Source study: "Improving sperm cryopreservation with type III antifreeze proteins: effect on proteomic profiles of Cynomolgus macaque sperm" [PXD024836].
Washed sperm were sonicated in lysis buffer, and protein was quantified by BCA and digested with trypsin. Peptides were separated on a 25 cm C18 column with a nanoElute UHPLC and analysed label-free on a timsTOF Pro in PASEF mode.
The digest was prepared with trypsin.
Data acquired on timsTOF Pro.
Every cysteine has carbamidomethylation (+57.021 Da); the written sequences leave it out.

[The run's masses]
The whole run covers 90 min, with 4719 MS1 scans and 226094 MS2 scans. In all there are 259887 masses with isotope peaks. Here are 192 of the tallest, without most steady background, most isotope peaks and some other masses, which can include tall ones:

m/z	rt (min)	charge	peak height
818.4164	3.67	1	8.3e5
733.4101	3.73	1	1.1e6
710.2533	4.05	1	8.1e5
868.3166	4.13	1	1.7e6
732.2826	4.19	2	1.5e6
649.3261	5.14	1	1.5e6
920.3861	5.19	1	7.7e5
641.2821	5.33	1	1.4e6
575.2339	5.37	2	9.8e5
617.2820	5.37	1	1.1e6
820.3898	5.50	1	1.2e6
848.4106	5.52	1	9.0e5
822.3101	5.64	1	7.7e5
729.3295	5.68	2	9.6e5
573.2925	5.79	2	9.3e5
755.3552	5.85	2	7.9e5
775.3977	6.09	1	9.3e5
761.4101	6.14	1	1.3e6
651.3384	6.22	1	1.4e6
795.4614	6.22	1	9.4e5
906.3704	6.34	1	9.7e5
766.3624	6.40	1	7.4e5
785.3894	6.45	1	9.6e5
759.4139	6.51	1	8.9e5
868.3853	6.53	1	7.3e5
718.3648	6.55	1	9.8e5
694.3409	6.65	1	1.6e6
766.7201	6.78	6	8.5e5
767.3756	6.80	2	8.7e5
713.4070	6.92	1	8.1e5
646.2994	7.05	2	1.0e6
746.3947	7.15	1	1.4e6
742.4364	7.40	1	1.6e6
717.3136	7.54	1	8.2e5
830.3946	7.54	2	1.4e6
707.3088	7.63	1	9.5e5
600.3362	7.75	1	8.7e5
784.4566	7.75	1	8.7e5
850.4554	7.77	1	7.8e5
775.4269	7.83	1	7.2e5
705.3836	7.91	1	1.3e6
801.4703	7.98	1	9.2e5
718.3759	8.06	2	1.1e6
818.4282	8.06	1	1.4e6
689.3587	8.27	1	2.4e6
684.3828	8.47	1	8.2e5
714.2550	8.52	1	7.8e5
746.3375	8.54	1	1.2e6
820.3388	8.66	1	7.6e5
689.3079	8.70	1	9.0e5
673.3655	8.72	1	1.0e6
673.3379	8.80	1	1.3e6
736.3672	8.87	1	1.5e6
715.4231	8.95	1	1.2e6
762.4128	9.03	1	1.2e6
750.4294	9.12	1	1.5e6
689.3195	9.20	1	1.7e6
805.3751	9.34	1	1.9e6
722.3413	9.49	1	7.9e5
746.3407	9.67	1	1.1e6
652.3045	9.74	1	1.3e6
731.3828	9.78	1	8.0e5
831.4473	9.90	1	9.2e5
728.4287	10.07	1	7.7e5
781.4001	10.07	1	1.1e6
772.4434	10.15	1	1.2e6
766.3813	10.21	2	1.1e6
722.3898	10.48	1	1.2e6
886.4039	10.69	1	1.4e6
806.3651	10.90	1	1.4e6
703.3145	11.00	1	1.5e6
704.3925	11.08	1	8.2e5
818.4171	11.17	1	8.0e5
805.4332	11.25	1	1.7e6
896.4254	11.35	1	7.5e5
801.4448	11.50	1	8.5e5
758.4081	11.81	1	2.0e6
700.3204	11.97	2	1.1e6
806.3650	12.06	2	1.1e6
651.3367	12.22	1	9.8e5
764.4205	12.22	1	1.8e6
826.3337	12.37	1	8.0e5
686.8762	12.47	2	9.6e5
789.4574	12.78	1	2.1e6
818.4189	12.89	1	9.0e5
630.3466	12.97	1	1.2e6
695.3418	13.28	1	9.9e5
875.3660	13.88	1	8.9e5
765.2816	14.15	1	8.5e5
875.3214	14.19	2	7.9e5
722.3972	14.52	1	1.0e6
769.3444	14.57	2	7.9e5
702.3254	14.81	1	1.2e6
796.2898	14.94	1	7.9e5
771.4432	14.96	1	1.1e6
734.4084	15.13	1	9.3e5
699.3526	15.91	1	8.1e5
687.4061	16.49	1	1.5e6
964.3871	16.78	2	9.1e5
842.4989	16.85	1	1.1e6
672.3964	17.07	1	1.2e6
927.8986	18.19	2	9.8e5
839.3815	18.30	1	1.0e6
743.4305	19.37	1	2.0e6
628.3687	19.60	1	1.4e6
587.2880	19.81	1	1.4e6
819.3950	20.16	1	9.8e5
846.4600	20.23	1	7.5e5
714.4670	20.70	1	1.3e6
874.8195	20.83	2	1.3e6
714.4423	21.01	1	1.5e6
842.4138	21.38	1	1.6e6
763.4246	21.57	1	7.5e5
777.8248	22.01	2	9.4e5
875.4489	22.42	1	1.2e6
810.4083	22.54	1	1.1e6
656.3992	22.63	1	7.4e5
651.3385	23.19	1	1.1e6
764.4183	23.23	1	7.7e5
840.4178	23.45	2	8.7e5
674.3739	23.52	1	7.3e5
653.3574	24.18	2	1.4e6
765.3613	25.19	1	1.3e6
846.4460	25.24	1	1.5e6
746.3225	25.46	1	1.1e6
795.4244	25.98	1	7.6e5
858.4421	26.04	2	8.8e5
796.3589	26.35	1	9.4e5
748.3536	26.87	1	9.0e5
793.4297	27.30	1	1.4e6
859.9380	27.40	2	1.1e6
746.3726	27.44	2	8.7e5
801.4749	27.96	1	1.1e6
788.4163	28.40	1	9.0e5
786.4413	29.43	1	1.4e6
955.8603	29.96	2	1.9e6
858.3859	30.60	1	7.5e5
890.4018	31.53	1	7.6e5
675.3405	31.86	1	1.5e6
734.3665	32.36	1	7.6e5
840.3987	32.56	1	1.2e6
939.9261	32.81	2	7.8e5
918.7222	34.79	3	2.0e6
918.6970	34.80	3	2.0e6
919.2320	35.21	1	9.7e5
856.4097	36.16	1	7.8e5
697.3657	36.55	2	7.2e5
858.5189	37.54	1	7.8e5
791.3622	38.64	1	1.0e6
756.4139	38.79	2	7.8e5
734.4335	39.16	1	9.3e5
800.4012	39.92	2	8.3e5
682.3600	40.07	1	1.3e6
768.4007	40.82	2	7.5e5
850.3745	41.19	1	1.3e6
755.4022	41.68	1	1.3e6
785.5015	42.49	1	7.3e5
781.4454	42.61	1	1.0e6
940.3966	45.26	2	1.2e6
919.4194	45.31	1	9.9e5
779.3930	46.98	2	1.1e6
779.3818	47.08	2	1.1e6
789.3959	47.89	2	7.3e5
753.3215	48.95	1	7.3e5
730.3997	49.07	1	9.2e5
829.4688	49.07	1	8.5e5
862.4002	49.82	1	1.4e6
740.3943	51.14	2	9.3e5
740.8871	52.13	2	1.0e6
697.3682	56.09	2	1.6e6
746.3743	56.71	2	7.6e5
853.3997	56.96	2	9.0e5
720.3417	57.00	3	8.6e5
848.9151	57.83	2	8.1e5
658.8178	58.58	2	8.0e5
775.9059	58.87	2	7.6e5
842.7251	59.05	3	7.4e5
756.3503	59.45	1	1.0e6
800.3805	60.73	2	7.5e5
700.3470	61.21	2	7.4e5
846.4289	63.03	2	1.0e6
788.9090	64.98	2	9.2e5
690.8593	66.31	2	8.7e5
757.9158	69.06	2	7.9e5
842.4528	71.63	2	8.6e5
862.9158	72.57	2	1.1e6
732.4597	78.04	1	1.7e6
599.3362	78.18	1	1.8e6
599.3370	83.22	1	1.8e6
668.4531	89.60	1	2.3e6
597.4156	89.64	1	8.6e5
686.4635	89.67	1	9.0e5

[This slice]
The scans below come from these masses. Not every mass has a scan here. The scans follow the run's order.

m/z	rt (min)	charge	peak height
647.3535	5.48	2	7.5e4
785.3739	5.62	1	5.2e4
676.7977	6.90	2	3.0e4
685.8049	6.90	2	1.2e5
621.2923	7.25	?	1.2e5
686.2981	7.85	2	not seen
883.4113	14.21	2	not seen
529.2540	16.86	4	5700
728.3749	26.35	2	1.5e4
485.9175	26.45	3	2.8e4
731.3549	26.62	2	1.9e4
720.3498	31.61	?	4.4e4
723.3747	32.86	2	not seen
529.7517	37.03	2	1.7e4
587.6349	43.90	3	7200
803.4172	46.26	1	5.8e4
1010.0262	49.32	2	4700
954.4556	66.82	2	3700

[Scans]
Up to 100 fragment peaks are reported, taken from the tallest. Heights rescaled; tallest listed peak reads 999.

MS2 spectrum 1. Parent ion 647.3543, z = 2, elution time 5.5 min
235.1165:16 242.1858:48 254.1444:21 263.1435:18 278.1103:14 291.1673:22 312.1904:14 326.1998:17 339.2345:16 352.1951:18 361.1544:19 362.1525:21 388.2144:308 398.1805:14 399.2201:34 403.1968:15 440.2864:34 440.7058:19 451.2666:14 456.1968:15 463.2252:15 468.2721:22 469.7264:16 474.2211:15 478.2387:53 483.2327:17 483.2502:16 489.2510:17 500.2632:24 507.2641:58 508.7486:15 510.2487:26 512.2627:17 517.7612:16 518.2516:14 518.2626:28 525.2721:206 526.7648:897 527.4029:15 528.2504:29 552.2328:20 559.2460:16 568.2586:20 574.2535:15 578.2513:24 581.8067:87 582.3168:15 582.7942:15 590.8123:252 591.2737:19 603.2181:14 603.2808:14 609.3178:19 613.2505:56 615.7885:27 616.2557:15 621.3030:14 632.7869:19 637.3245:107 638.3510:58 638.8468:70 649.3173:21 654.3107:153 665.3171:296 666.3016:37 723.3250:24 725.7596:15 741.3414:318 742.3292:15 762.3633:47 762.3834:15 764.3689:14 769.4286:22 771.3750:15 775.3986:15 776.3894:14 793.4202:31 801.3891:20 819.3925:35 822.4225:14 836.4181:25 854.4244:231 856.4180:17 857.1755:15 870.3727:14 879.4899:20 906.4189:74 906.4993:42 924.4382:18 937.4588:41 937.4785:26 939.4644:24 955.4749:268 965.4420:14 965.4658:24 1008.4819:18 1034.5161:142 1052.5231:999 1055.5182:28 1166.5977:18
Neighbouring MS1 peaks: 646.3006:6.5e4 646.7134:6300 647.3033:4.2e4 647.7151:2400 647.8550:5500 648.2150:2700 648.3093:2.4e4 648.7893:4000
What each peak is:
- 291.1673: y3 +GSK
- 388.2144: y4 +P
- 525.2721: y5 +H
- 654.3107: y6 +E
- 741.3414: y7 +S
- 854.4244: y8 +I
- 955.4749: y9 +T
- 478.2387: y9^2+
- 1052.5231: y10 +P
- 526.7648: y10^2+
- 590.8123: y11^2+ +K
- 242.1858: b2 +IK
- 339.2345: b3 +P
- 440.2864: b4 +T
- 769.4286: b7 +ISE
- 906.4993: b8 +H
- 507.2641: y5-H2O
- 723.3250: y7-H2O
- 836.4181: y8-H2O
- 937.4588: y9-H2O
- 469.7264: y9-NH3^2+
- 1034.5161: y10-H2O
- 517.7612: y10-H2O^2+
- 518.2516: y10-NH3^2+
- 581.8067: y11-H2O^2+
- 312.1904: b6-NH3^2+
- 638.3510: parent-H2O^2+
- 638.8468: parent-NH3^2+
- 235.1165: internal HP
- 399.2201: internal PTIS
- 665.3171: internal PTISEH
Interpretation: IKPTISEHPGSK
Confidence in the match: high, 99%

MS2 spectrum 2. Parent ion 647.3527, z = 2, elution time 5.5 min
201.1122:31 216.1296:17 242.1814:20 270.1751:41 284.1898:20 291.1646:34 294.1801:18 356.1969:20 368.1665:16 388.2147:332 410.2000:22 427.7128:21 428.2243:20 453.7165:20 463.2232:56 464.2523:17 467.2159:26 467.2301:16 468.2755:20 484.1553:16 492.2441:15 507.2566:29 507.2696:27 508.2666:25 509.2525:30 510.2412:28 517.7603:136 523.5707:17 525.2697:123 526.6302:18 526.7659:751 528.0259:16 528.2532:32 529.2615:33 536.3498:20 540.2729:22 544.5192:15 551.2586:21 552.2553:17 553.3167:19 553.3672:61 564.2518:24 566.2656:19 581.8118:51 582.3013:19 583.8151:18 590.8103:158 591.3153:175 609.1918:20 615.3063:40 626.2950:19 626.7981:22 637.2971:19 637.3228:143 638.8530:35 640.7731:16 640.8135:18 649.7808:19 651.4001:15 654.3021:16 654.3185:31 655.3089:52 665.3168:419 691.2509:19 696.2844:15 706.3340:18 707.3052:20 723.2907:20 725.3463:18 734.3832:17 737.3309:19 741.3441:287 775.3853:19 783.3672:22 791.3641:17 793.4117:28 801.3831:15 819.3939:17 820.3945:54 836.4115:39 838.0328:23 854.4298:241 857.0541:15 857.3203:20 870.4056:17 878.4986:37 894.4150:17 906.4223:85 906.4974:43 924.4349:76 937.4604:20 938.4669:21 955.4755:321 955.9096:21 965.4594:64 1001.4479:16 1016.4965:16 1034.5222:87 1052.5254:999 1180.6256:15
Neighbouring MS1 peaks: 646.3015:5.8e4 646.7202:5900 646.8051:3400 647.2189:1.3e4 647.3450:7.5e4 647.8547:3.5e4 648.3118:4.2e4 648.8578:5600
The same precursor as scan 1 and at about the same time. Recurring here: that scan's y5, y6, y7, y8, y9, y10, y10^2+ and y11^2+.
What each peak is:
- 291.1646: y3 +GSK
- 388.2147: y4 +P
- 525.2697: y5 +H
- 654.3185: y6 +E
- 741.3441: y7 +S
- 854.4298: y8 +I
- 427.7128: y8^2+
- 955.4755: y9 +T
- 1052.5254: y10 +P
- 526.7659: y10^2+
- 1180.6256: y11 +K
- 590.8103: y11^2+
- 242.1814: b2 +IK
- 553.3672: b5 +PTI
- 906.4974: b8 +SEH
- 216.1296: y2-H2O
- 507.2696: y5-H2O
- 637.2971: y6-NH3
- 836.4115: y8-H2O
- 937.4604: y9-H2O
- 1034.5222: y10-H2O
- 517.7603: y10-H2O^2+
- 581.8118: y11-H2O^2+
- 582.3013: y11-NH3^2+
- 878.4986: a8
- 638.8530: parent-NH3^2+
- 665.3168: internal PTISEH
- 591.3153: y11^2+ M+1
- 938.4669: y9-H2O M+1
Interpretation: IKPTISEHPGSK
Confidence in the match: high, 99%

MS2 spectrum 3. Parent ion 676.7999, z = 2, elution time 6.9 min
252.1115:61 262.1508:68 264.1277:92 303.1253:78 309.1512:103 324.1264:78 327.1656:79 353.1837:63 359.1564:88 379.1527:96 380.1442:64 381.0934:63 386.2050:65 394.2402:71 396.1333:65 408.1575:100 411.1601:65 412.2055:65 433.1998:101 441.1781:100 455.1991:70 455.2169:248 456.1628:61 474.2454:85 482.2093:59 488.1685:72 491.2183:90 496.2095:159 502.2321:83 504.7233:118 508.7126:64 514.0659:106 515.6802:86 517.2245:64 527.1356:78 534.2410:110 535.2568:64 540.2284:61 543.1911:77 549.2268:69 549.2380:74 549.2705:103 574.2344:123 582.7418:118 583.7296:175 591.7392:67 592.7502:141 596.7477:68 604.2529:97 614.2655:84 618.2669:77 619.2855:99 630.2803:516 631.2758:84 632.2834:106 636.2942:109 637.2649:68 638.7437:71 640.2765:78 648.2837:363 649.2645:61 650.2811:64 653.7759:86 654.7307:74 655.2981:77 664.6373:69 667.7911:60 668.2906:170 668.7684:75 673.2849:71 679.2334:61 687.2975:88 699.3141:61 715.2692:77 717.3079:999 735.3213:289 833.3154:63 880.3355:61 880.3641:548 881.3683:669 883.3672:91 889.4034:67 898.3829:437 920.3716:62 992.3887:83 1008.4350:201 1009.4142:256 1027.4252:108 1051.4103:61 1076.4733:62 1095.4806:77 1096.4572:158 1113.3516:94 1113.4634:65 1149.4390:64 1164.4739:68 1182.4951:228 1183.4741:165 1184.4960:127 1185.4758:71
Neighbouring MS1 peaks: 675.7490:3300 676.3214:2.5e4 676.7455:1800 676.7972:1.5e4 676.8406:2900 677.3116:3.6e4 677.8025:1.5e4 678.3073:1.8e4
What each peak is: no assignments
Interpretation: no confident match

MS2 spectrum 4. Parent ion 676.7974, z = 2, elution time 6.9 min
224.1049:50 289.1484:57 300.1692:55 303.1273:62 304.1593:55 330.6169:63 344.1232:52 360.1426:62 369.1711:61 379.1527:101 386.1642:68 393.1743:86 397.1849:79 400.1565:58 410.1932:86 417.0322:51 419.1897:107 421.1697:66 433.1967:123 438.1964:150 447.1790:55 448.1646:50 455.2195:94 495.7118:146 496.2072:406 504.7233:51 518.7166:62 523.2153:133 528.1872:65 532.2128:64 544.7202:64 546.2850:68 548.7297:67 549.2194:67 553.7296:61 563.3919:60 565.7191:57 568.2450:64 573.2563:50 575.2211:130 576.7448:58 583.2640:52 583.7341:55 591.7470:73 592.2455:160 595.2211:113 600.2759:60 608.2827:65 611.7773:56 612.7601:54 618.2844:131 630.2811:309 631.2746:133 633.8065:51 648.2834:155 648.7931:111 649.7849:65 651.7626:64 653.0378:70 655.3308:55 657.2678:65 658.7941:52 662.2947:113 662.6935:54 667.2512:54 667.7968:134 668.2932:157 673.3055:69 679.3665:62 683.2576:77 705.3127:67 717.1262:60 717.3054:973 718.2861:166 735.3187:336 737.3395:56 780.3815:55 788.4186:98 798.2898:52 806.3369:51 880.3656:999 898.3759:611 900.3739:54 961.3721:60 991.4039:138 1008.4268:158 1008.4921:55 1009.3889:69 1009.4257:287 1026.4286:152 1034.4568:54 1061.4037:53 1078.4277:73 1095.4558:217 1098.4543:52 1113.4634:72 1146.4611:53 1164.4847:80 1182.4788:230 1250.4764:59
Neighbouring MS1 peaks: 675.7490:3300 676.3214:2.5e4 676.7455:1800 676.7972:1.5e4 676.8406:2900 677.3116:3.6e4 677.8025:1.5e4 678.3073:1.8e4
What each peak is:
- 304.1593: y2 +ER
- 433.1967: y3 +E
- 648.2834: y5 +NT
- 735.3187: y6 +S
- 898.3759: y7 +Y
- 1026.4286: y8 +Q
- 1095.4558: y9 +S(-18.01)
- 1182.4788: y10 +S
- 591.7470: y10^2+
- 455.2195: b5
- 618.2844: b6 +Y
- 705.3127: b7 +S
- 630.2811: y5-H2O
- 717.3054: y6-H2O
- 718.2861: y6-NH3
- 880.3656: y7-H2O
- 1008.4268: y8-H2O
- 1009.4257: y8-NH3
- 504.7233: y8-H2O^2+
- 1078.4277: y9-NH3
- 1164.4847: y10-H2O
- 438.1964: b5-NH3
- 600.2759: b6-H2O
- 667.7968: parent-H2O^2+
- 668.2932: parent-NH3^2+
- 303.1273: internal SNT
Interpretation: GISS(-18.01)QYSNTEER
Confidence in the match: low, 60%
Lower-ranked matches: GISSQYSNT(-18.01)EER (very low, 10%); GIS(-18.01)SQYSNTEER (very low, 10%); GISSQYS(-18.01)NTEER (very low, 5%); anything else (very low, 15%)

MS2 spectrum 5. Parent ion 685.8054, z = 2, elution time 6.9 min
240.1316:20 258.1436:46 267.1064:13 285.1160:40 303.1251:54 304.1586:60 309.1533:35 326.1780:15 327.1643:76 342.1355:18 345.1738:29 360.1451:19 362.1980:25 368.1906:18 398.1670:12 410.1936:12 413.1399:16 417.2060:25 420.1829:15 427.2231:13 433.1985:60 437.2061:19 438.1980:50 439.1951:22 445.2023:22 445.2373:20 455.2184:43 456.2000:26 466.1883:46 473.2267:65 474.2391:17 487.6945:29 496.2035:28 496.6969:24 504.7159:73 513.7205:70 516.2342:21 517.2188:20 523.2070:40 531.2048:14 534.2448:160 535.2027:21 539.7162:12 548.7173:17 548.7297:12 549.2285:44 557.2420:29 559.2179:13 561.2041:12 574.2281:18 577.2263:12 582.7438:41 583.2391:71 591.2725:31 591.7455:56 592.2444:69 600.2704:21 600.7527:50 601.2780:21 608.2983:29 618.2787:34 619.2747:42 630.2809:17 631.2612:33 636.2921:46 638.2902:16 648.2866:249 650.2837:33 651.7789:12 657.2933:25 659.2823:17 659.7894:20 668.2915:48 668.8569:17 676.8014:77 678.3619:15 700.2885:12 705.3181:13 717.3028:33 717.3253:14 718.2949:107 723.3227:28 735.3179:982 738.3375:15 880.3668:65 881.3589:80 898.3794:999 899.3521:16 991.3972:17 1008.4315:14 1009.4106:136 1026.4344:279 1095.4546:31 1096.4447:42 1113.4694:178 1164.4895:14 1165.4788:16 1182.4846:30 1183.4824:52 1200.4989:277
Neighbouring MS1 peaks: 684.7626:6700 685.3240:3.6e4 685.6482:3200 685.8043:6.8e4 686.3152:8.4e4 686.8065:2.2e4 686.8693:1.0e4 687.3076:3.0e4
What each peak is:
- 304.1586: y2 +ER
- 433.1985: y3 +E
- 534.2448: y4 +T
- 648.2866: y5 +N
- 735.3179: y6 +S
- 898.3794: y7 +Y
- 1026.4344: y8 +Q
- 513.7205: y8^2+
- 1113.4694: y9 +S
- 557.2420: y9^2+
- 1200.4989: y10 +S
- 600.7527: y10^2+
- 657.2933: y11^2+ +I
- 258.1436: b3 +GIS
- 345.1738: b4 +S
- 473.2267: b5 +Q
- 636.2921: b6 +Y
- 723.3227: b7 +S
- 516.2342: y4-H2O
- 517.2188: y4-NH3
- 630.2809: y5-H2O
- 631.2612: y5-NH3
- 717.3028: y6-H2O
- 718.2949: y6-NH3
- 880.3668: y7-H2O
- 881.3589: y7-NH3
- 1008.4315: y8-H2O
- 1009.4106: y8-NH3
- 504.7159: y8-H2O^2+
- 1095.4546: y9-H2O
- 1096.4447: y9-NH3
- 548.7297: y9-NH3^2+
- 1182.4846: y10-H2O
- 1183.4824: y10-NH3
- 591.7455: y10-H2O^2+
- 592.2444: y10-NH3^2+
- 240.1316: b3-H2O
- 327.1643: b4-H2O
- 455.2184: b5-H2O
- 456.2000: b5-NH3
- 618.2787: b6-H2O
- 705.3181: b7-H2O
- 445.2373: a5
- 608.2983: a6
- 676.8014: parent-H2O^2+
- 285.1160: internal SSQ-H2O
- 303.1251: internal SSQ
- 466.1883: internal SSQY
Interpretation: GISSQYSNTEER
Confidence in the match: high, 99%

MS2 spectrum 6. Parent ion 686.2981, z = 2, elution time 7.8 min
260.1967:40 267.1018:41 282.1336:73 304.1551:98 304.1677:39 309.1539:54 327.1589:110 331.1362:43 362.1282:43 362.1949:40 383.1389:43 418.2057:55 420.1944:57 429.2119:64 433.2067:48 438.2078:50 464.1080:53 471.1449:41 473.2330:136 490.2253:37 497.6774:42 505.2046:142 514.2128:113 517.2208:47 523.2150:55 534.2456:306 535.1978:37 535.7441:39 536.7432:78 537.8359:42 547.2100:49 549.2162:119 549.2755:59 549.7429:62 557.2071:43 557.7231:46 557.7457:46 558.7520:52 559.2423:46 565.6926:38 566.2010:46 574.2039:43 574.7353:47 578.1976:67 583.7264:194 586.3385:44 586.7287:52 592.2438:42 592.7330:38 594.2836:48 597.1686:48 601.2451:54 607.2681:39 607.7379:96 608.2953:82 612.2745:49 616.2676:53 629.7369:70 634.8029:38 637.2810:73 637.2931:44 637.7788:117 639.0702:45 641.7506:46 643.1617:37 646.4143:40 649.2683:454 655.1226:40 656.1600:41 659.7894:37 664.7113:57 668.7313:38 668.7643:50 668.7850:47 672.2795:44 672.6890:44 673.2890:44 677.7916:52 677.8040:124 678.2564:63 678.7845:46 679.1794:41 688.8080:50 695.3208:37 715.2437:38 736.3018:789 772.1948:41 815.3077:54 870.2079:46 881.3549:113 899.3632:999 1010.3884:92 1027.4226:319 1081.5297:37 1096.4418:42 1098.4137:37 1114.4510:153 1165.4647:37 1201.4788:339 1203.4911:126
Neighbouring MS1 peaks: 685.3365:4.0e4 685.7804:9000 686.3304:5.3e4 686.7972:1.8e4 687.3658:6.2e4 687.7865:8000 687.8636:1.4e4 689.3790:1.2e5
Relative to scan 5, this peptide measures about 0.99 Da heavier. Recurring here: scan 5's b5, y2 and y4. Shifted by that mass, divided by the ion's charge: scan 5's y5 to 649.2683, y6 to 736.3018, y7 to 899.3632, y8 to 1027.4226, y8^2+ to 514.2128.
What each peak is:
- 304.1551: y2 +ER
- 534.2456: y4 +TE
- 649.2683: y5 +N(+0.98)
- 736.3018: y6 +S
- 899.3632: y7 +Y
- 1027.4226: y8 +Q
- 514.2128: y8^2+
- 1114.4510: y9 +S
- 557.7231: y9^2+
- 1201.4788: y10 +S
- 601.2451: y10^2+
- 473.2330: b5
- 517.2208: y4-NH3
- 881.3549: y7-H2O
- 1010.3884: y8-NH3
- 505.2046: y8-H2O^2+
- 1096.4418: y9-H2O
- 549.2162: y9-NH3^2+
- 592.2438: y10-H2O^2+
- 592.7330: y10-NH3^2+
- 327.1589: b4-H2O
- 677.7916: parent-NH3^2+
Interpretation: GISSQYSN(+0.98)TEER
Confidence in the match: high, 99%

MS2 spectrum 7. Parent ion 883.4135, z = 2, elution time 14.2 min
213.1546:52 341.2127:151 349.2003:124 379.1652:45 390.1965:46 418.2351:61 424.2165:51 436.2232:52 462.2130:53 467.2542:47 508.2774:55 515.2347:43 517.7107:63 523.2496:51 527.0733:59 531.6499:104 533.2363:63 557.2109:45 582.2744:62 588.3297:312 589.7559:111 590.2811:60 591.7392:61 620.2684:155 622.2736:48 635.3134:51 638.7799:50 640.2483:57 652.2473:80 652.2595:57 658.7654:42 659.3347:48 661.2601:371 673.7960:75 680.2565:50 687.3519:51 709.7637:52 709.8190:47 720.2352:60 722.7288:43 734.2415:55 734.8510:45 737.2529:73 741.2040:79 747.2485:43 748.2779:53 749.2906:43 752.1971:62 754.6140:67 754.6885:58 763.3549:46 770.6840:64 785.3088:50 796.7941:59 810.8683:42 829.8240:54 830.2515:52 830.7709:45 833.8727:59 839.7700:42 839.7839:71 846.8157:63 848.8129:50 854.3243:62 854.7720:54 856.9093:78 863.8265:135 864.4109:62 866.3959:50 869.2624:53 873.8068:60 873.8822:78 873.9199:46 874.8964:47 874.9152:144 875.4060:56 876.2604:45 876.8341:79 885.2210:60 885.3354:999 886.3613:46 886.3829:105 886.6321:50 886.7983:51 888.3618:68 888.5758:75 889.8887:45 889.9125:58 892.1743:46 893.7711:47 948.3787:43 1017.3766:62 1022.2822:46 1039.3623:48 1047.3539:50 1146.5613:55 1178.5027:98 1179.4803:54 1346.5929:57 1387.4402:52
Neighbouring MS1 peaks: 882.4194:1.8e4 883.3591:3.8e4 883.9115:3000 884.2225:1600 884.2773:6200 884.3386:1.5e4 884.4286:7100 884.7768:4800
What each peak is:
- 349.2003: y3 +TTK
- 588.3297: y6 +PAA
- 1146.5613: y11
- 533.2363: b6
- 620.2684: b7 +S
- 948.3787: b10 +PAC
- 1178.5027: b12 +MV
- 589.7559: b12^2+
- 1346.5929: b14 +PA
- 673.7960: b14^2+
- 515.2347: b6-H2O
- 874.9152: parent-NH3^2+
Interpretation: GPSGPHSPACMVPAATTK
Confidence in the match: low, 60%
Lower-ranked matches: anything else (low, 40%)

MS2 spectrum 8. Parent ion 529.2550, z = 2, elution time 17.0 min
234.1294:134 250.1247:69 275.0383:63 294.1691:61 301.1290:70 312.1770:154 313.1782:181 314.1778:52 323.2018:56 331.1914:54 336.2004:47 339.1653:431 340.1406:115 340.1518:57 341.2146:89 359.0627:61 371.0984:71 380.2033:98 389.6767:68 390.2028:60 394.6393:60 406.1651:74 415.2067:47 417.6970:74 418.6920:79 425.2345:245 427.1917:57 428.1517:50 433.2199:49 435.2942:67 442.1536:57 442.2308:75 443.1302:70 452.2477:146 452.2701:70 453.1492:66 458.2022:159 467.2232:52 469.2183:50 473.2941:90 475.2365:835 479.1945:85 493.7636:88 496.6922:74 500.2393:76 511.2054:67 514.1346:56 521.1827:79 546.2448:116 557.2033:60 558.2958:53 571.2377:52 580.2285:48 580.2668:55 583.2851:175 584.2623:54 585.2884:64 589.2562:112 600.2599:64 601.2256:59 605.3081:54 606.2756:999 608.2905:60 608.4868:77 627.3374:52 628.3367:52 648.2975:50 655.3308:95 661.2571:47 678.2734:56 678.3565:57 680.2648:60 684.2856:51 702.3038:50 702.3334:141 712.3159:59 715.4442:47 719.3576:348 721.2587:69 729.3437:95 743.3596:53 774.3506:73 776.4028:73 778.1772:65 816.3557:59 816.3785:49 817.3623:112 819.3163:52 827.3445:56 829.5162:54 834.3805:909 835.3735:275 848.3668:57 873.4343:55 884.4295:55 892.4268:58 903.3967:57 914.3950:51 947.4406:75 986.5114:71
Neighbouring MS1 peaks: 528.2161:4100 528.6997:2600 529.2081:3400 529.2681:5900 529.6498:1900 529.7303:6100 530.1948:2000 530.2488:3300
What each peak is: no assignments
Interpretation: no reliable match

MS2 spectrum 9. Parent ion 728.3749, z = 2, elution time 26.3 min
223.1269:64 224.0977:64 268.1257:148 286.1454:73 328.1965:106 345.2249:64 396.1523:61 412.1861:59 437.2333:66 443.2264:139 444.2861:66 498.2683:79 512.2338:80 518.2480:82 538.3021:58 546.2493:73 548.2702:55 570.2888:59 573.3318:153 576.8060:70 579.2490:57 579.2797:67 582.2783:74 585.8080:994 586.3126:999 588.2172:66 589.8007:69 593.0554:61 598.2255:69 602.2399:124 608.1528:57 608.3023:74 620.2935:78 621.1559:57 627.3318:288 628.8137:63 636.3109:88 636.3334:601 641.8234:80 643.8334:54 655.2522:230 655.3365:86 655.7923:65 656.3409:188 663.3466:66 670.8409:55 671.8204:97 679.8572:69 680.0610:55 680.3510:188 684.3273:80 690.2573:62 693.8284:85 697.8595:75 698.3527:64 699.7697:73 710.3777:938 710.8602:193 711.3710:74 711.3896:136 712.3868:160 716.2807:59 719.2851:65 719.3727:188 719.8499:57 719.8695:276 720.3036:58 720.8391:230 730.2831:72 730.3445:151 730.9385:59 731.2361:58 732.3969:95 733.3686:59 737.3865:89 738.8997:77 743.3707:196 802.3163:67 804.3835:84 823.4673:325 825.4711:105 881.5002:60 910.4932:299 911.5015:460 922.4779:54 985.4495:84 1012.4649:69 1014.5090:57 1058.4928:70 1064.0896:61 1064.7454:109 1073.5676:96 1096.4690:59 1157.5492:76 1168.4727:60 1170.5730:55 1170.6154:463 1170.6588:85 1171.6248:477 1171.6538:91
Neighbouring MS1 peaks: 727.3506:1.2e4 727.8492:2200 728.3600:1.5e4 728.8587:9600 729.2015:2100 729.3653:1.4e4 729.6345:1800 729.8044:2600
What each peak is:
- 345.2249: y3 +AVR
- 444.2861: y4 +V
- 573.3318: y5 +E
- 710.3777: y6 +H
- 823.4673: y7 +L
- 910.4932: y8 +S
- 1073.5676: y9 +Y
- 1170.6154: y10 +P
- 585.8080: y10^2+
- 636.3334: y11^2+ +T
- 679.8572: y12^2+ +S
- 546.2493: b5
- 1012.4649: b9
- 328.1965: y3-NH3
- 576.8060: y10-H2O^2+
- 627.3318: y11-H2O^2+
- 670.8409: y12-H2O^2+
- 268.1257: b3-H2O
- 719.3727: parent-H2O^2+
- 719.8695: parent-NH3^2+
- 586.3126: y10^2+ M+1
- 1171.6248: y10 M+1
Interpretation: PSTPYSLHEVAVR
Confidence in the match: high, 99%

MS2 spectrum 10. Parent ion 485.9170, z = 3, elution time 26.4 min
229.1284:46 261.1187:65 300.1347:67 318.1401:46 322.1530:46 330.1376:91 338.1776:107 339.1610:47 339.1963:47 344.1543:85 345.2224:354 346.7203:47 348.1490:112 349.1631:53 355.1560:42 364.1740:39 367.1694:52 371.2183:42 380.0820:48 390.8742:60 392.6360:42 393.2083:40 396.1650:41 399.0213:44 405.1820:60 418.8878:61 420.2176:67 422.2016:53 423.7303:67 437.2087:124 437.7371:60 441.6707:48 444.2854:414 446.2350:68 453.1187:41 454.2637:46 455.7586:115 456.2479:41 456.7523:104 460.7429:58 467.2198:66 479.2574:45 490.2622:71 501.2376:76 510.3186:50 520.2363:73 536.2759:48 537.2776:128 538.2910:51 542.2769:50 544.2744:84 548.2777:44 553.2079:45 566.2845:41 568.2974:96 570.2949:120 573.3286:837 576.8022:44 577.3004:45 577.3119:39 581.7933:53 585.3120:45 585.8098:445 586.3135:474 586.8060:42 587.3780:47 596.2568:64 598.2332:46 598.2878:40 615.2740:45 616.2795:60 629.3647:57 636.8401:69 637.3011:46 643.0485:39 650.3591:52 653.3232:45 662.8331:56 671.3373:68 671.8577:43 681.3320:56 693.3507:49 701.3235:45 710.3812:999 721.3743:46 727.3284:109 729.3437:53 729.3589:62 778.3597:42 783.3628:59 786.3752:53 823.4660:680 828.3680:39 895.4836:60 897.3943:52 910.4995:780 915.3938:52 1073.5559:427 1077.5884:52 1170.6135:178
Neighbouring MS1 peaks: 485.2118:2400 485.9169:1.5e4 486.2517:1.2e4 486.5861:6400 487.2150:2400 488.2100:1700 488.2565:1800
The same neutral mass as scan 9, at another charge and at about the same time. Recurring here: scan 9's y4, y5, y6, y7, y8, y9, y10 and y10^2+.
What each peak is:
- 345.2224: y3 +AVR
- 444.2854: y4 +V
- 573.3286: y5 +E
- 710.3812: y6 +H
- 823.4660: y7 +L
- 910.4995: y8 +S
- 455.7586: y8^2+
- 1073.5559: y9 +Y
- 537.2776: y9^2+
- 1170.6135: y10 +P
- 585.8098: y10^2+
- 390.8742: y10^3+
- 693.3507: y6-NH3
- 576.8022: y10-H2O^2+
- 577.3004: y10-NH3^2+
- 671.3373: y12-NH3^2+
- 615.2740: b6-H2O
- 261.1187: internal PY
- 338.1776: internal SLH
- 348.1490: internal PYS
- 437.2087: internal HEVA
- 467.2198: internal SLHE
- 479.2574: internal LHEV
- 501.2376: internal YSLH
- 598.2878: internal PYSLH
- 727.3284: internal PYSLHE
- 586.3135: y10^2+ M+1
Interpretation: PSTPYSLHEVAVR
Confidence in the match: high, 99%

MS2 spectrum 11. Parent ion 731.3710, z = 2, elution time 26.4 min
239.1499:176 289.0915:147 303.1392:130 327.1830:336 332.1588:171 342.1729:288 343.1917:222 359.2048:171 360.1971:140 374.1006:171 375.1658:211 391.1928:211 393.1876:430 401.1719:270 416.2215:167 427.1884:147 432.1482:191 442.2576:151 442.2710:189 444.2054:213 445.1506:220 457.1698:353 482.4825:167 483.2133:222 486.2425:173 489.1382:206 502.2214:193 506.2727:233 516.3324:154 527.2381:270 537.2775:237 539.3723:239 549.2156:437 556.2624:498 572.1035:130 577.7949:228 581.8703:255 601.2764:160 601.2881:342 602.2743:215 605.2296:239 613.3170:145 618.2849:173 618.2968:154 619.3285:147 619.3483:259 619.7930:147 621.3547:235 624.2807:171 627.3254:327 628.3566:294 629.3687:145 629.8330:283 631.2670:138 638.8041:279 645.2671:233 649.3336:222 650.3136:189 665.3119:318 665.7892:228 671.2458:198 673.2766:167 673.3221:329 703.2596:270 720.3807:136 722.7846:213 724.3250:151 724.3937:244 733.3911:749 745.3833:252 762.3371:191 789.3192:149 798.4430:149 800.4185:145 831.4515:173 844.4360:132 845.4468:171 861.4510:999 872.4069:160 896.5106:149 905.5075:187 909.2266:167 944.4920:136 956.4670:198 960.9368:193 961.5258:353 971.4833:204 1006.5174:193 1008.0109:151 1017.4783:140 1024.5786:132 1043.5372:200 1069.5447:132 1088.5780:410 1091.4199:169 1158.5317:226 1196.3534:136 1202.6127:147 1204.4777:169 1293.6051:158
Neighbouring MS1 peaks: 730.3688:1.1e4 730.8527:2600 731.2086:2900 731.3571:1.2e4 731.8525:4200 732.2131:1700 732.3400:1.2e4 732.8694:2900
What each peak is:
- 393.1876: y3 +M(+15.99)AR
- 506.2727: y4 +I
- 619.3483: y5 +I
- 733.3911: y6 +N
- 861.4510: y7 +Q
- 1088.5780: y9 +QV
- 1202.6127: y10 +N
- 502.2214: b5
- 601.2881: b6 +V
- 956.4670: b9 +QNI
- 1069.5447: b10 +I
- 442.2710: y4-CH4SO
- 844.4360: y7-NH3
- 1024.5786: y9-CH4SO
Interpretation: TSANQVQNIIM(+15.99)AR
Confidence in the match: high, 99%

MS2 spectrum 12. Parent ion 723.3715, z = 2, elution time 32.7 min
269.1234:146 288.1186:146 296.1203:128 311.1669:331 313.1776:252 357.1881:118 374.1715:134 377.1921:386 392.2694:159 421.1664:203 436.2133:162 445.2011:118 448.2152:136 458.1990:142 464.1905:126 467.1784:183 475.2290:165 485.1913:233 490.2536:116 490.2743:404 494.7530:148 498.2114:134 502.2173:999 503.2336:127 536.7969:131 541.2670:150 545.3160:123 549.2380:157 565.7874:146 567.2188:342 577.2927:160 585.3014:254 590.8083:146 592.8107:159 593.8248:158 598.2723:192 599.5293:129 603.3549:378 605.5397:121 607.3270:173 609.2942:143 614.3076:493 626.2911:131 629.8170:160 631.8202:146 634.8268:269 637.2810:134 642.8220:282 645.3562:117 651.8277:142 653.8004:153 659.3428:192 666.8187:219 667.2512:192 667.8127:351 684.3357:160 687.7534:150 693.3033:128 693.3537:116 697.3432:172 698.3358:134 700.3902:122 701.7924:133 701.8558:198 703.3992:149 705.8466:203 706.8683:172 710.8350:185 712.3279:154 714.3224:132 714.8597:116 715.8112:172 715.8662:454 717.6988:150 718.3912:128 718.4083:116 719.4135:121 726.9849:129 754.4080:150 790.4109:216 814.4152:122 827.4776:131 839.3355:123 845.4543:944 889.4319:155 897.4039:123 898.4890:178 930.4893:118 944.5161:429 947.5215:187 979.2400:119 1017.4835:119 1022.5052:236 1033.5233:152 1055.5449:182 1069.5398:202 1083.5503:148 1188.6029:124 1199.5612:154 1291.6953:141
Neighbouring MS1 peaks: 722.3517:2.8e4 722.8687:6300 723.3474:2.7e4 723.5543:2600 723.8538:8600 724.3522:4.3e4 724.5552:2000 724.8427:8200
Against scan 11, this peptide measures about 16.00 Da lighter. Shared peaks include that scan's b5 and b10. Moved by the same mass: that scan's y3 to 377.1921, y4 to 490.2743, y5 to 603.3549, y7 to 845.4543.
What each peak is:
- 377.1921: y3 +MAR
- 490.2743: y4 +I
- 603.3549: y5 +I
- 845.4543: y7 +QN
- 944.5161: y8 +V
- 536.7969: y9^2+ +Q
- 593.8248: y10^2+ +N
- 502.2173: b5
- 1069.5398: b10
- 1055.5449: y9-NH3
- 585.3014: y10-NH3^2+
- 485.1913: b5-NH3
- 712.3279: b7-NH3
- 714.8597: parent-NH3^2+
Interpretation: TSANQVQNIIMAR
Confidence in the match: high, 99%

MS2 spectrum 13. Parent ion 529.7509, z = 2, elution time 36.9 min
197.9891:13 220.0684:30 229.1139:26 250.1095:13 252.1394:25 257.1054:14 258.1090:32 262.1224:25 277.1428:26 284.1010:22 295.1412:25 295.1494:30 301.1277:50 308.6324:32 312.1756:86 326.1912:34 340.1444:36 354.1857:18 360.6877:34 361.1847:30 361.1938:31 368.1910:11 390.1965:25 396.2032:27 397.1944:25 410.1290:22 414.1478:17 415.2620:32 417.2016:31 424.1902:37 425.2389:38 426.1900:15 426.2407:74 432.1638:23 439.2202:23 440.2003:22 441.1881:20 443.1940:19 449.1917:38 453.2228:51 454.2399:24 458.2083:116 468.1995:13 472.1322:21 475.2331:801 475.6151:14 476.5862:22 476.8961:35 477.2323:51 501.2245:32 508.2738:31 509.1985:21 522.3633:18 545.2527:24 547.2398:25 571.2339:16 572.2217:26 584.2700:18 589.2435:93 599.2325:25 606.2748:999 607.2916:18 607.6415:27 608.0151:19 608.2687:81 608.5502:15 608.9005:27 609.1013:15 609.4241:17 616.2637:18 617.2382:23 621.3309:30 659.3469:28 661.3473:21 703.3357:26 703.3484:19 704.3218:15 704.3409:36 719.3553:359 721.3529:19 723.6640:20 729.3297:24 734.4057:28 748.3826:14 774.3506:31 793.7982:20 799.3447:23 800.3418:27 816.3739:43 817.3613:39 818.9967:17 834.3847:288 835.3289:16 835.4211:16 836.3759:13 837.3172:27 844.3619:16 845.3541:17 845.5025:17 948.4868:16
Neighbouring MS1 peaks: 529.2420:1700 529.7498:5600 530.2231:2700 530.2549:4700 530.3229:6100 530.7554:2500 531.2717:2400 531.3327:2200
What each peak is:
- 312.1756: y2 +HR
- 475.2331: y3 +Y
- 606.2748: y4 +M
- 719.3553: y5 +L
- 834.3847: y6 +D
- 340.1444: b3 +(-17.03)-QID
- 453.2228: b4 +L
- 584.2700: b5 +M
- 295.1494: y2-NH3
- 458.2083: y3-NH3
- 589.2435: y4-NH3
- 816.3739: y6-H2O
- 817.3613: y6-NH3
- 729.3297: b6-H2O
- 229.1139: internal ID
- 301.1277: internal YH
- 432.1638: internal MYH
Interpretation: (-17.03)-QIDLMYHR
Confidence in the match: high, 99%

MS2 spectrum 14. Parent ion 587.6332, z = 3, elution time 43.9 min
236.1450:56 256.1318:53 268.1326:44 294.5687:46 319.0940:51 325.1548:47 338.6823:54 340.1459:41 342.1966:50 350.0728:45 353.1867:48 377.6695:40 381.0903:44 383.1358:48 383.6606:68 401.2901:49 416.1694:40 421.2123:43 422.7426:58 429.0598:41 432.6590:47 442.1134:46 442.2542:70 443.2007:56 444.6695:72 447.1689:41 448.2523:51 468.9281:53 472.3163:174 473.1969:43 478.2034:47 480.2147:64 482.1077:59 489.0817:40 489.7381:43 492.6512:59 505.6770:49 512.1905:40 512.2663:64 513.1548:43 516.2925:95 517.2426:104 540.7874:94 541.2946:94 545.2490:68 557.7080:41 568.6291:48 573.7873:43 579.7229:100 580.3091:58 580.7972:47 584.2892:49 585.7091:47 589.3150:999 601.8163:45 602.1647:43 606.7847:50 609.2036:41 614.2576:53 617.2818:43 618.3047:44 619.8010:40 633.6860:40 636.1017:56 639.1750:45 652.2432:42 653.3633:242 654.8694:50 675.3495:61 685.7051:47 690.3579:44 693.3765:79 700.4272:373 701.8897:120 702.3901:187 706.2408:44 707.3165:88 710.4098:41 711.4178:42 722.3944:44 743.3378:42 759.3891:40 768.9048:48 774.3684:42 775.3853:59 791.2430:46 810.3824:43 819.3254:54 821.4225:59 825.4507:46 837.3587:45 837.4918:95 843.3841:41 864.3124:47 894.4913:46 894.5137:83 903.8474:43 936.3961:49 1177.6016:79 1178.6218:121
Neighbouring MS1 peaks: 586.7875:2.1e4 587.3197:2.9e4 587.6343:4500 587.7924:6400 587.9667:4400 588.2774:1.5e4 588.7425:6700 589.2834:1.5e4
What each peak is:
- 401.2901: y3 +LLR
- 472.3163: y4 +A
- 700.4272: y6 +LD
- 837.4918: y7 +H
- 894.5137: y8 +G
- 540.7874: y10^2+ +GE
- 589.3150: y11^2+ +P
- 653.3633: y12^2+ +K
- 701.8897: y13^2+ +P
- 759.3891: y14^2+ +D
- 568.6291: y15^3+ +W
- 584.2892: b5
- 580.3091: y11-H2O^2+
- 580.7972: y11-NH3^2+
- 693.3765: y13-NH3^2+
- 478.2034: internal PGEGH
- 702.3901: y13^2+ M+1
Interpretation: GWDPKPGEGHLDALLR
Confidence in the match: high, 99%

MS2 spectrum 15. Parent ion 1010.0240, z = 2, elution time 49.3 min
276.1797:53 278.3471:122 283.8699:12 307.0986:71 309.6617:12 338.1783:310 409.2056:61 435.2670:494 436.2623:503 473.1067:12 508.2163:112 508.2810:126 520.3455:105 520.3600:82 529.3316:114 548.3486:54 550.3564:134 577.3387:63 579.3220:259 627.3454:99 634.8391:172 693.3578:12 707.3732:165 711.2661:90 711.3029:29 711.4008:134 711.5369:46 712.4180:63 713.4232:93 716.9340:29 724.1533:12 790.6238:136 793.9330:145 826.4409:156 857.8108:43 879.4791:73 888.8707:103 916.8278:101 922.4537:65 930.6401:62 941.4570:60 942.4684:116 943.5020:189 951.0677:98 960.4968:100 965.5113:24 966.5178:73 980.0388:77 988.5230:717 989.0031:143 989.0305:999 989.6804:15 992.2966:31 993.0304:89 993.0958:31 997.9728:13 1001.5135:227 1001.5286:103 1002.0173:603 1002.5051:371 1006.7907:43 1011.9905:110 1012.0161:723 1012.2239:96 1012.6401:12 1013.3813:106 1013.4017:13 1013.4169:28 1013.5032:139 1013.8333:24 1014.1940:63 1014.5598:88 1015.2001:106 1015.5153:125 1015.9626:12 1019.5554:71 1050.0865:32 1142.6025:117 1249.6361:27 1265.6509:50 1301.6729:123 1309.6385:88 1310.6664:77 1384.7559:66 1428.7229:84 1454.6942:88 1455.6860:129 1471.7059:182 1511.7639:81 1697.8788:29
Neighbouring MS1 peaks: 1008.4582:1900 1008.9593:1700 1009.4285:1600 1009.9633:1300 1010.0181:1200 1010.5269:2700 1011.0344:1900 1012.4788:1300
What each peak is:
- 338.1783: y2 +YR
- 508.2810: y4 +VA
- 579.3220: y5 +A
- 707.3732: y6 +Q
- 965.5113: y8 +SK(+43.01)
- 1471.7059: y12
- 1697.8788: y14 +II
- 435.2670: b4
- 548.3486: b5 +I
- 711.4008: b6 +Y
- 826.4409: b7 +D
- 941.4570: b8 +D
- 1511.7639: b13
- 1454.6942: y12-NH3
- 1001.5286: parent-NH3^2+
- 1455.6860: y12-NH3 M+1
Interpretation: HALIIYDDLSK(+43.01)QAVAYR
Confidence in the match: fairly high, 90%

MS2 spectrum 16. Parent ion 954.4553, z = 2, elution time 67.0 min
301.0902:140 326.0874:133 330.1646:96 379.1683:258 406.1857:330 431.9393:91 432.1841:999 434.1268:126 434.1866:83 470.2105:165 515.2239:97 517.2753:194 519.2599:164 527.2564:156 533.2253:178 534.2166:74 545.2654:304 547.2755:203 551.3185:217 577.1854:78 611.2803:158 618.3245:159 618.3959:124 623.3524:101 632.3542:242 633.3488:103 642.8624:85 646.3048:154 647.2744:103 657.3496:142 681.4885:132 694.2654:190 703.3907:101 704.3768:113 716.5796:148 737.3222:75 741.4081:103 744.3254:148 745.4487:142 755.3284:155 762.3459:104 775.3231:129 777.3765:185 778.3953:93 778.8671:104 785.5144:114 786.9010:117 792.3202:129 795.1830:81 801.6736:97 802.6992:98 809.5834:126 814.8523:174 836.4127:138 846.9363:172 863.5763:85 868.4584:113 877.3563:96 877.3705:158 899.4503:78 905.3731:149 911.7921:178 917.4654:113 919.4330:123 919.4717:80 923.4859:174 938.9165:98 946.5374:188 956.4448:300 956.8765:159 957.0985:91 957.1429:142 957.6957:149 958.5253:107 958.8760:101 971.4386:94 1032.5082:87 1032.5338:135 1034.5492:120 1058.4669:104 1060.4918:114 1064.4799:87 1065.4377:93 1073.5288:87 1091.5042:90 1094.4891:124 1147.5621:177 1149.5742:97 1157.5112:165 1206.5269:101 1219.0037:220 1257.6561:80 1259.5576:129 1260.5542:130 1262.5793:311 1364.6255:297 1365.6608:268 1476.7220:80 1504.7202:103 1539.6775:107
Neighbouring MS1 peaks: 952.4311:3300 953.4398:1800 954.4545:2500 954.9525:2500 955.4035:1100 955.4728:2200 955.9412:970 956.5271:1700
What each peak is:
- 406.1857: y3 +CAR
- 519.2599: y4 +I
- 632.3542: y5 +I
- 703.3907: y6 +A
- 919.4717: y8 +TD
- 1032.5338: y9 +L
- 1147.5621: y10 +D
- 1262.5793: y11 +D
- 1476.7220: y13 +IT
- 432.1841: b4
- 545.2654: b5 +I
- 646.3048: b6 +T
- 786.9010: y14-NH3^2+
- 301.0902: b3-H2O
- 527.2564: b5-H2O
- 971.4386: b9-H2O
- 517.2753: a5
- 618.3245: a6
- 330.1646: internal ITD
Interpretation: CSALITDDLTDAIICAR
Confidence in the match: high, 99%

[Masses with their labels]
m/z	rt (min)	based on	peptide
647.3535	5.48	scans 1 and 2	IKPTISEHPGSK
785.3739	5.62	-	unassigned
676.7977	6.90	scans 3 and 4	GISS(-18.01)QYSNTEER (site uncertain)
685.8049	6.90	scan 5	GISSQYSNTEER
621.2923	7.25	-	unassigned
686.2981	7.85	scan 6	GISSQYSN(+0.98)TEER
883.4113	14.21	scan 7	GPSGPHSPACMVPAATTK (uncertain)
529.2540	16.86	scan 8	unassigned
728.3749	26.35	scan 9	PSTPYSLHEVAVR
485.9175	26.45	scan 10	PSTPYSLHEVAVR
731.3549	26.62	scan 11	TSANQVQNIIM(+15.99)AR
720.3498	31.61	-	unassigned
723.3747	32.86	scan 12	TSANQVQNIIMAR
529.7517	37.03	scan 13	(-17.03)-QIDLMYHR
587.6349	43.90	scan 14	GWDPKPGEGHLDALLR
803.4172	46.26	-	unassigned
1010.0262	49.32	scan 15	HALIIYDDLSK(+43.01)QAVAYR
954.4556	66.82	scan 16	CSALITDDLTDAIICAR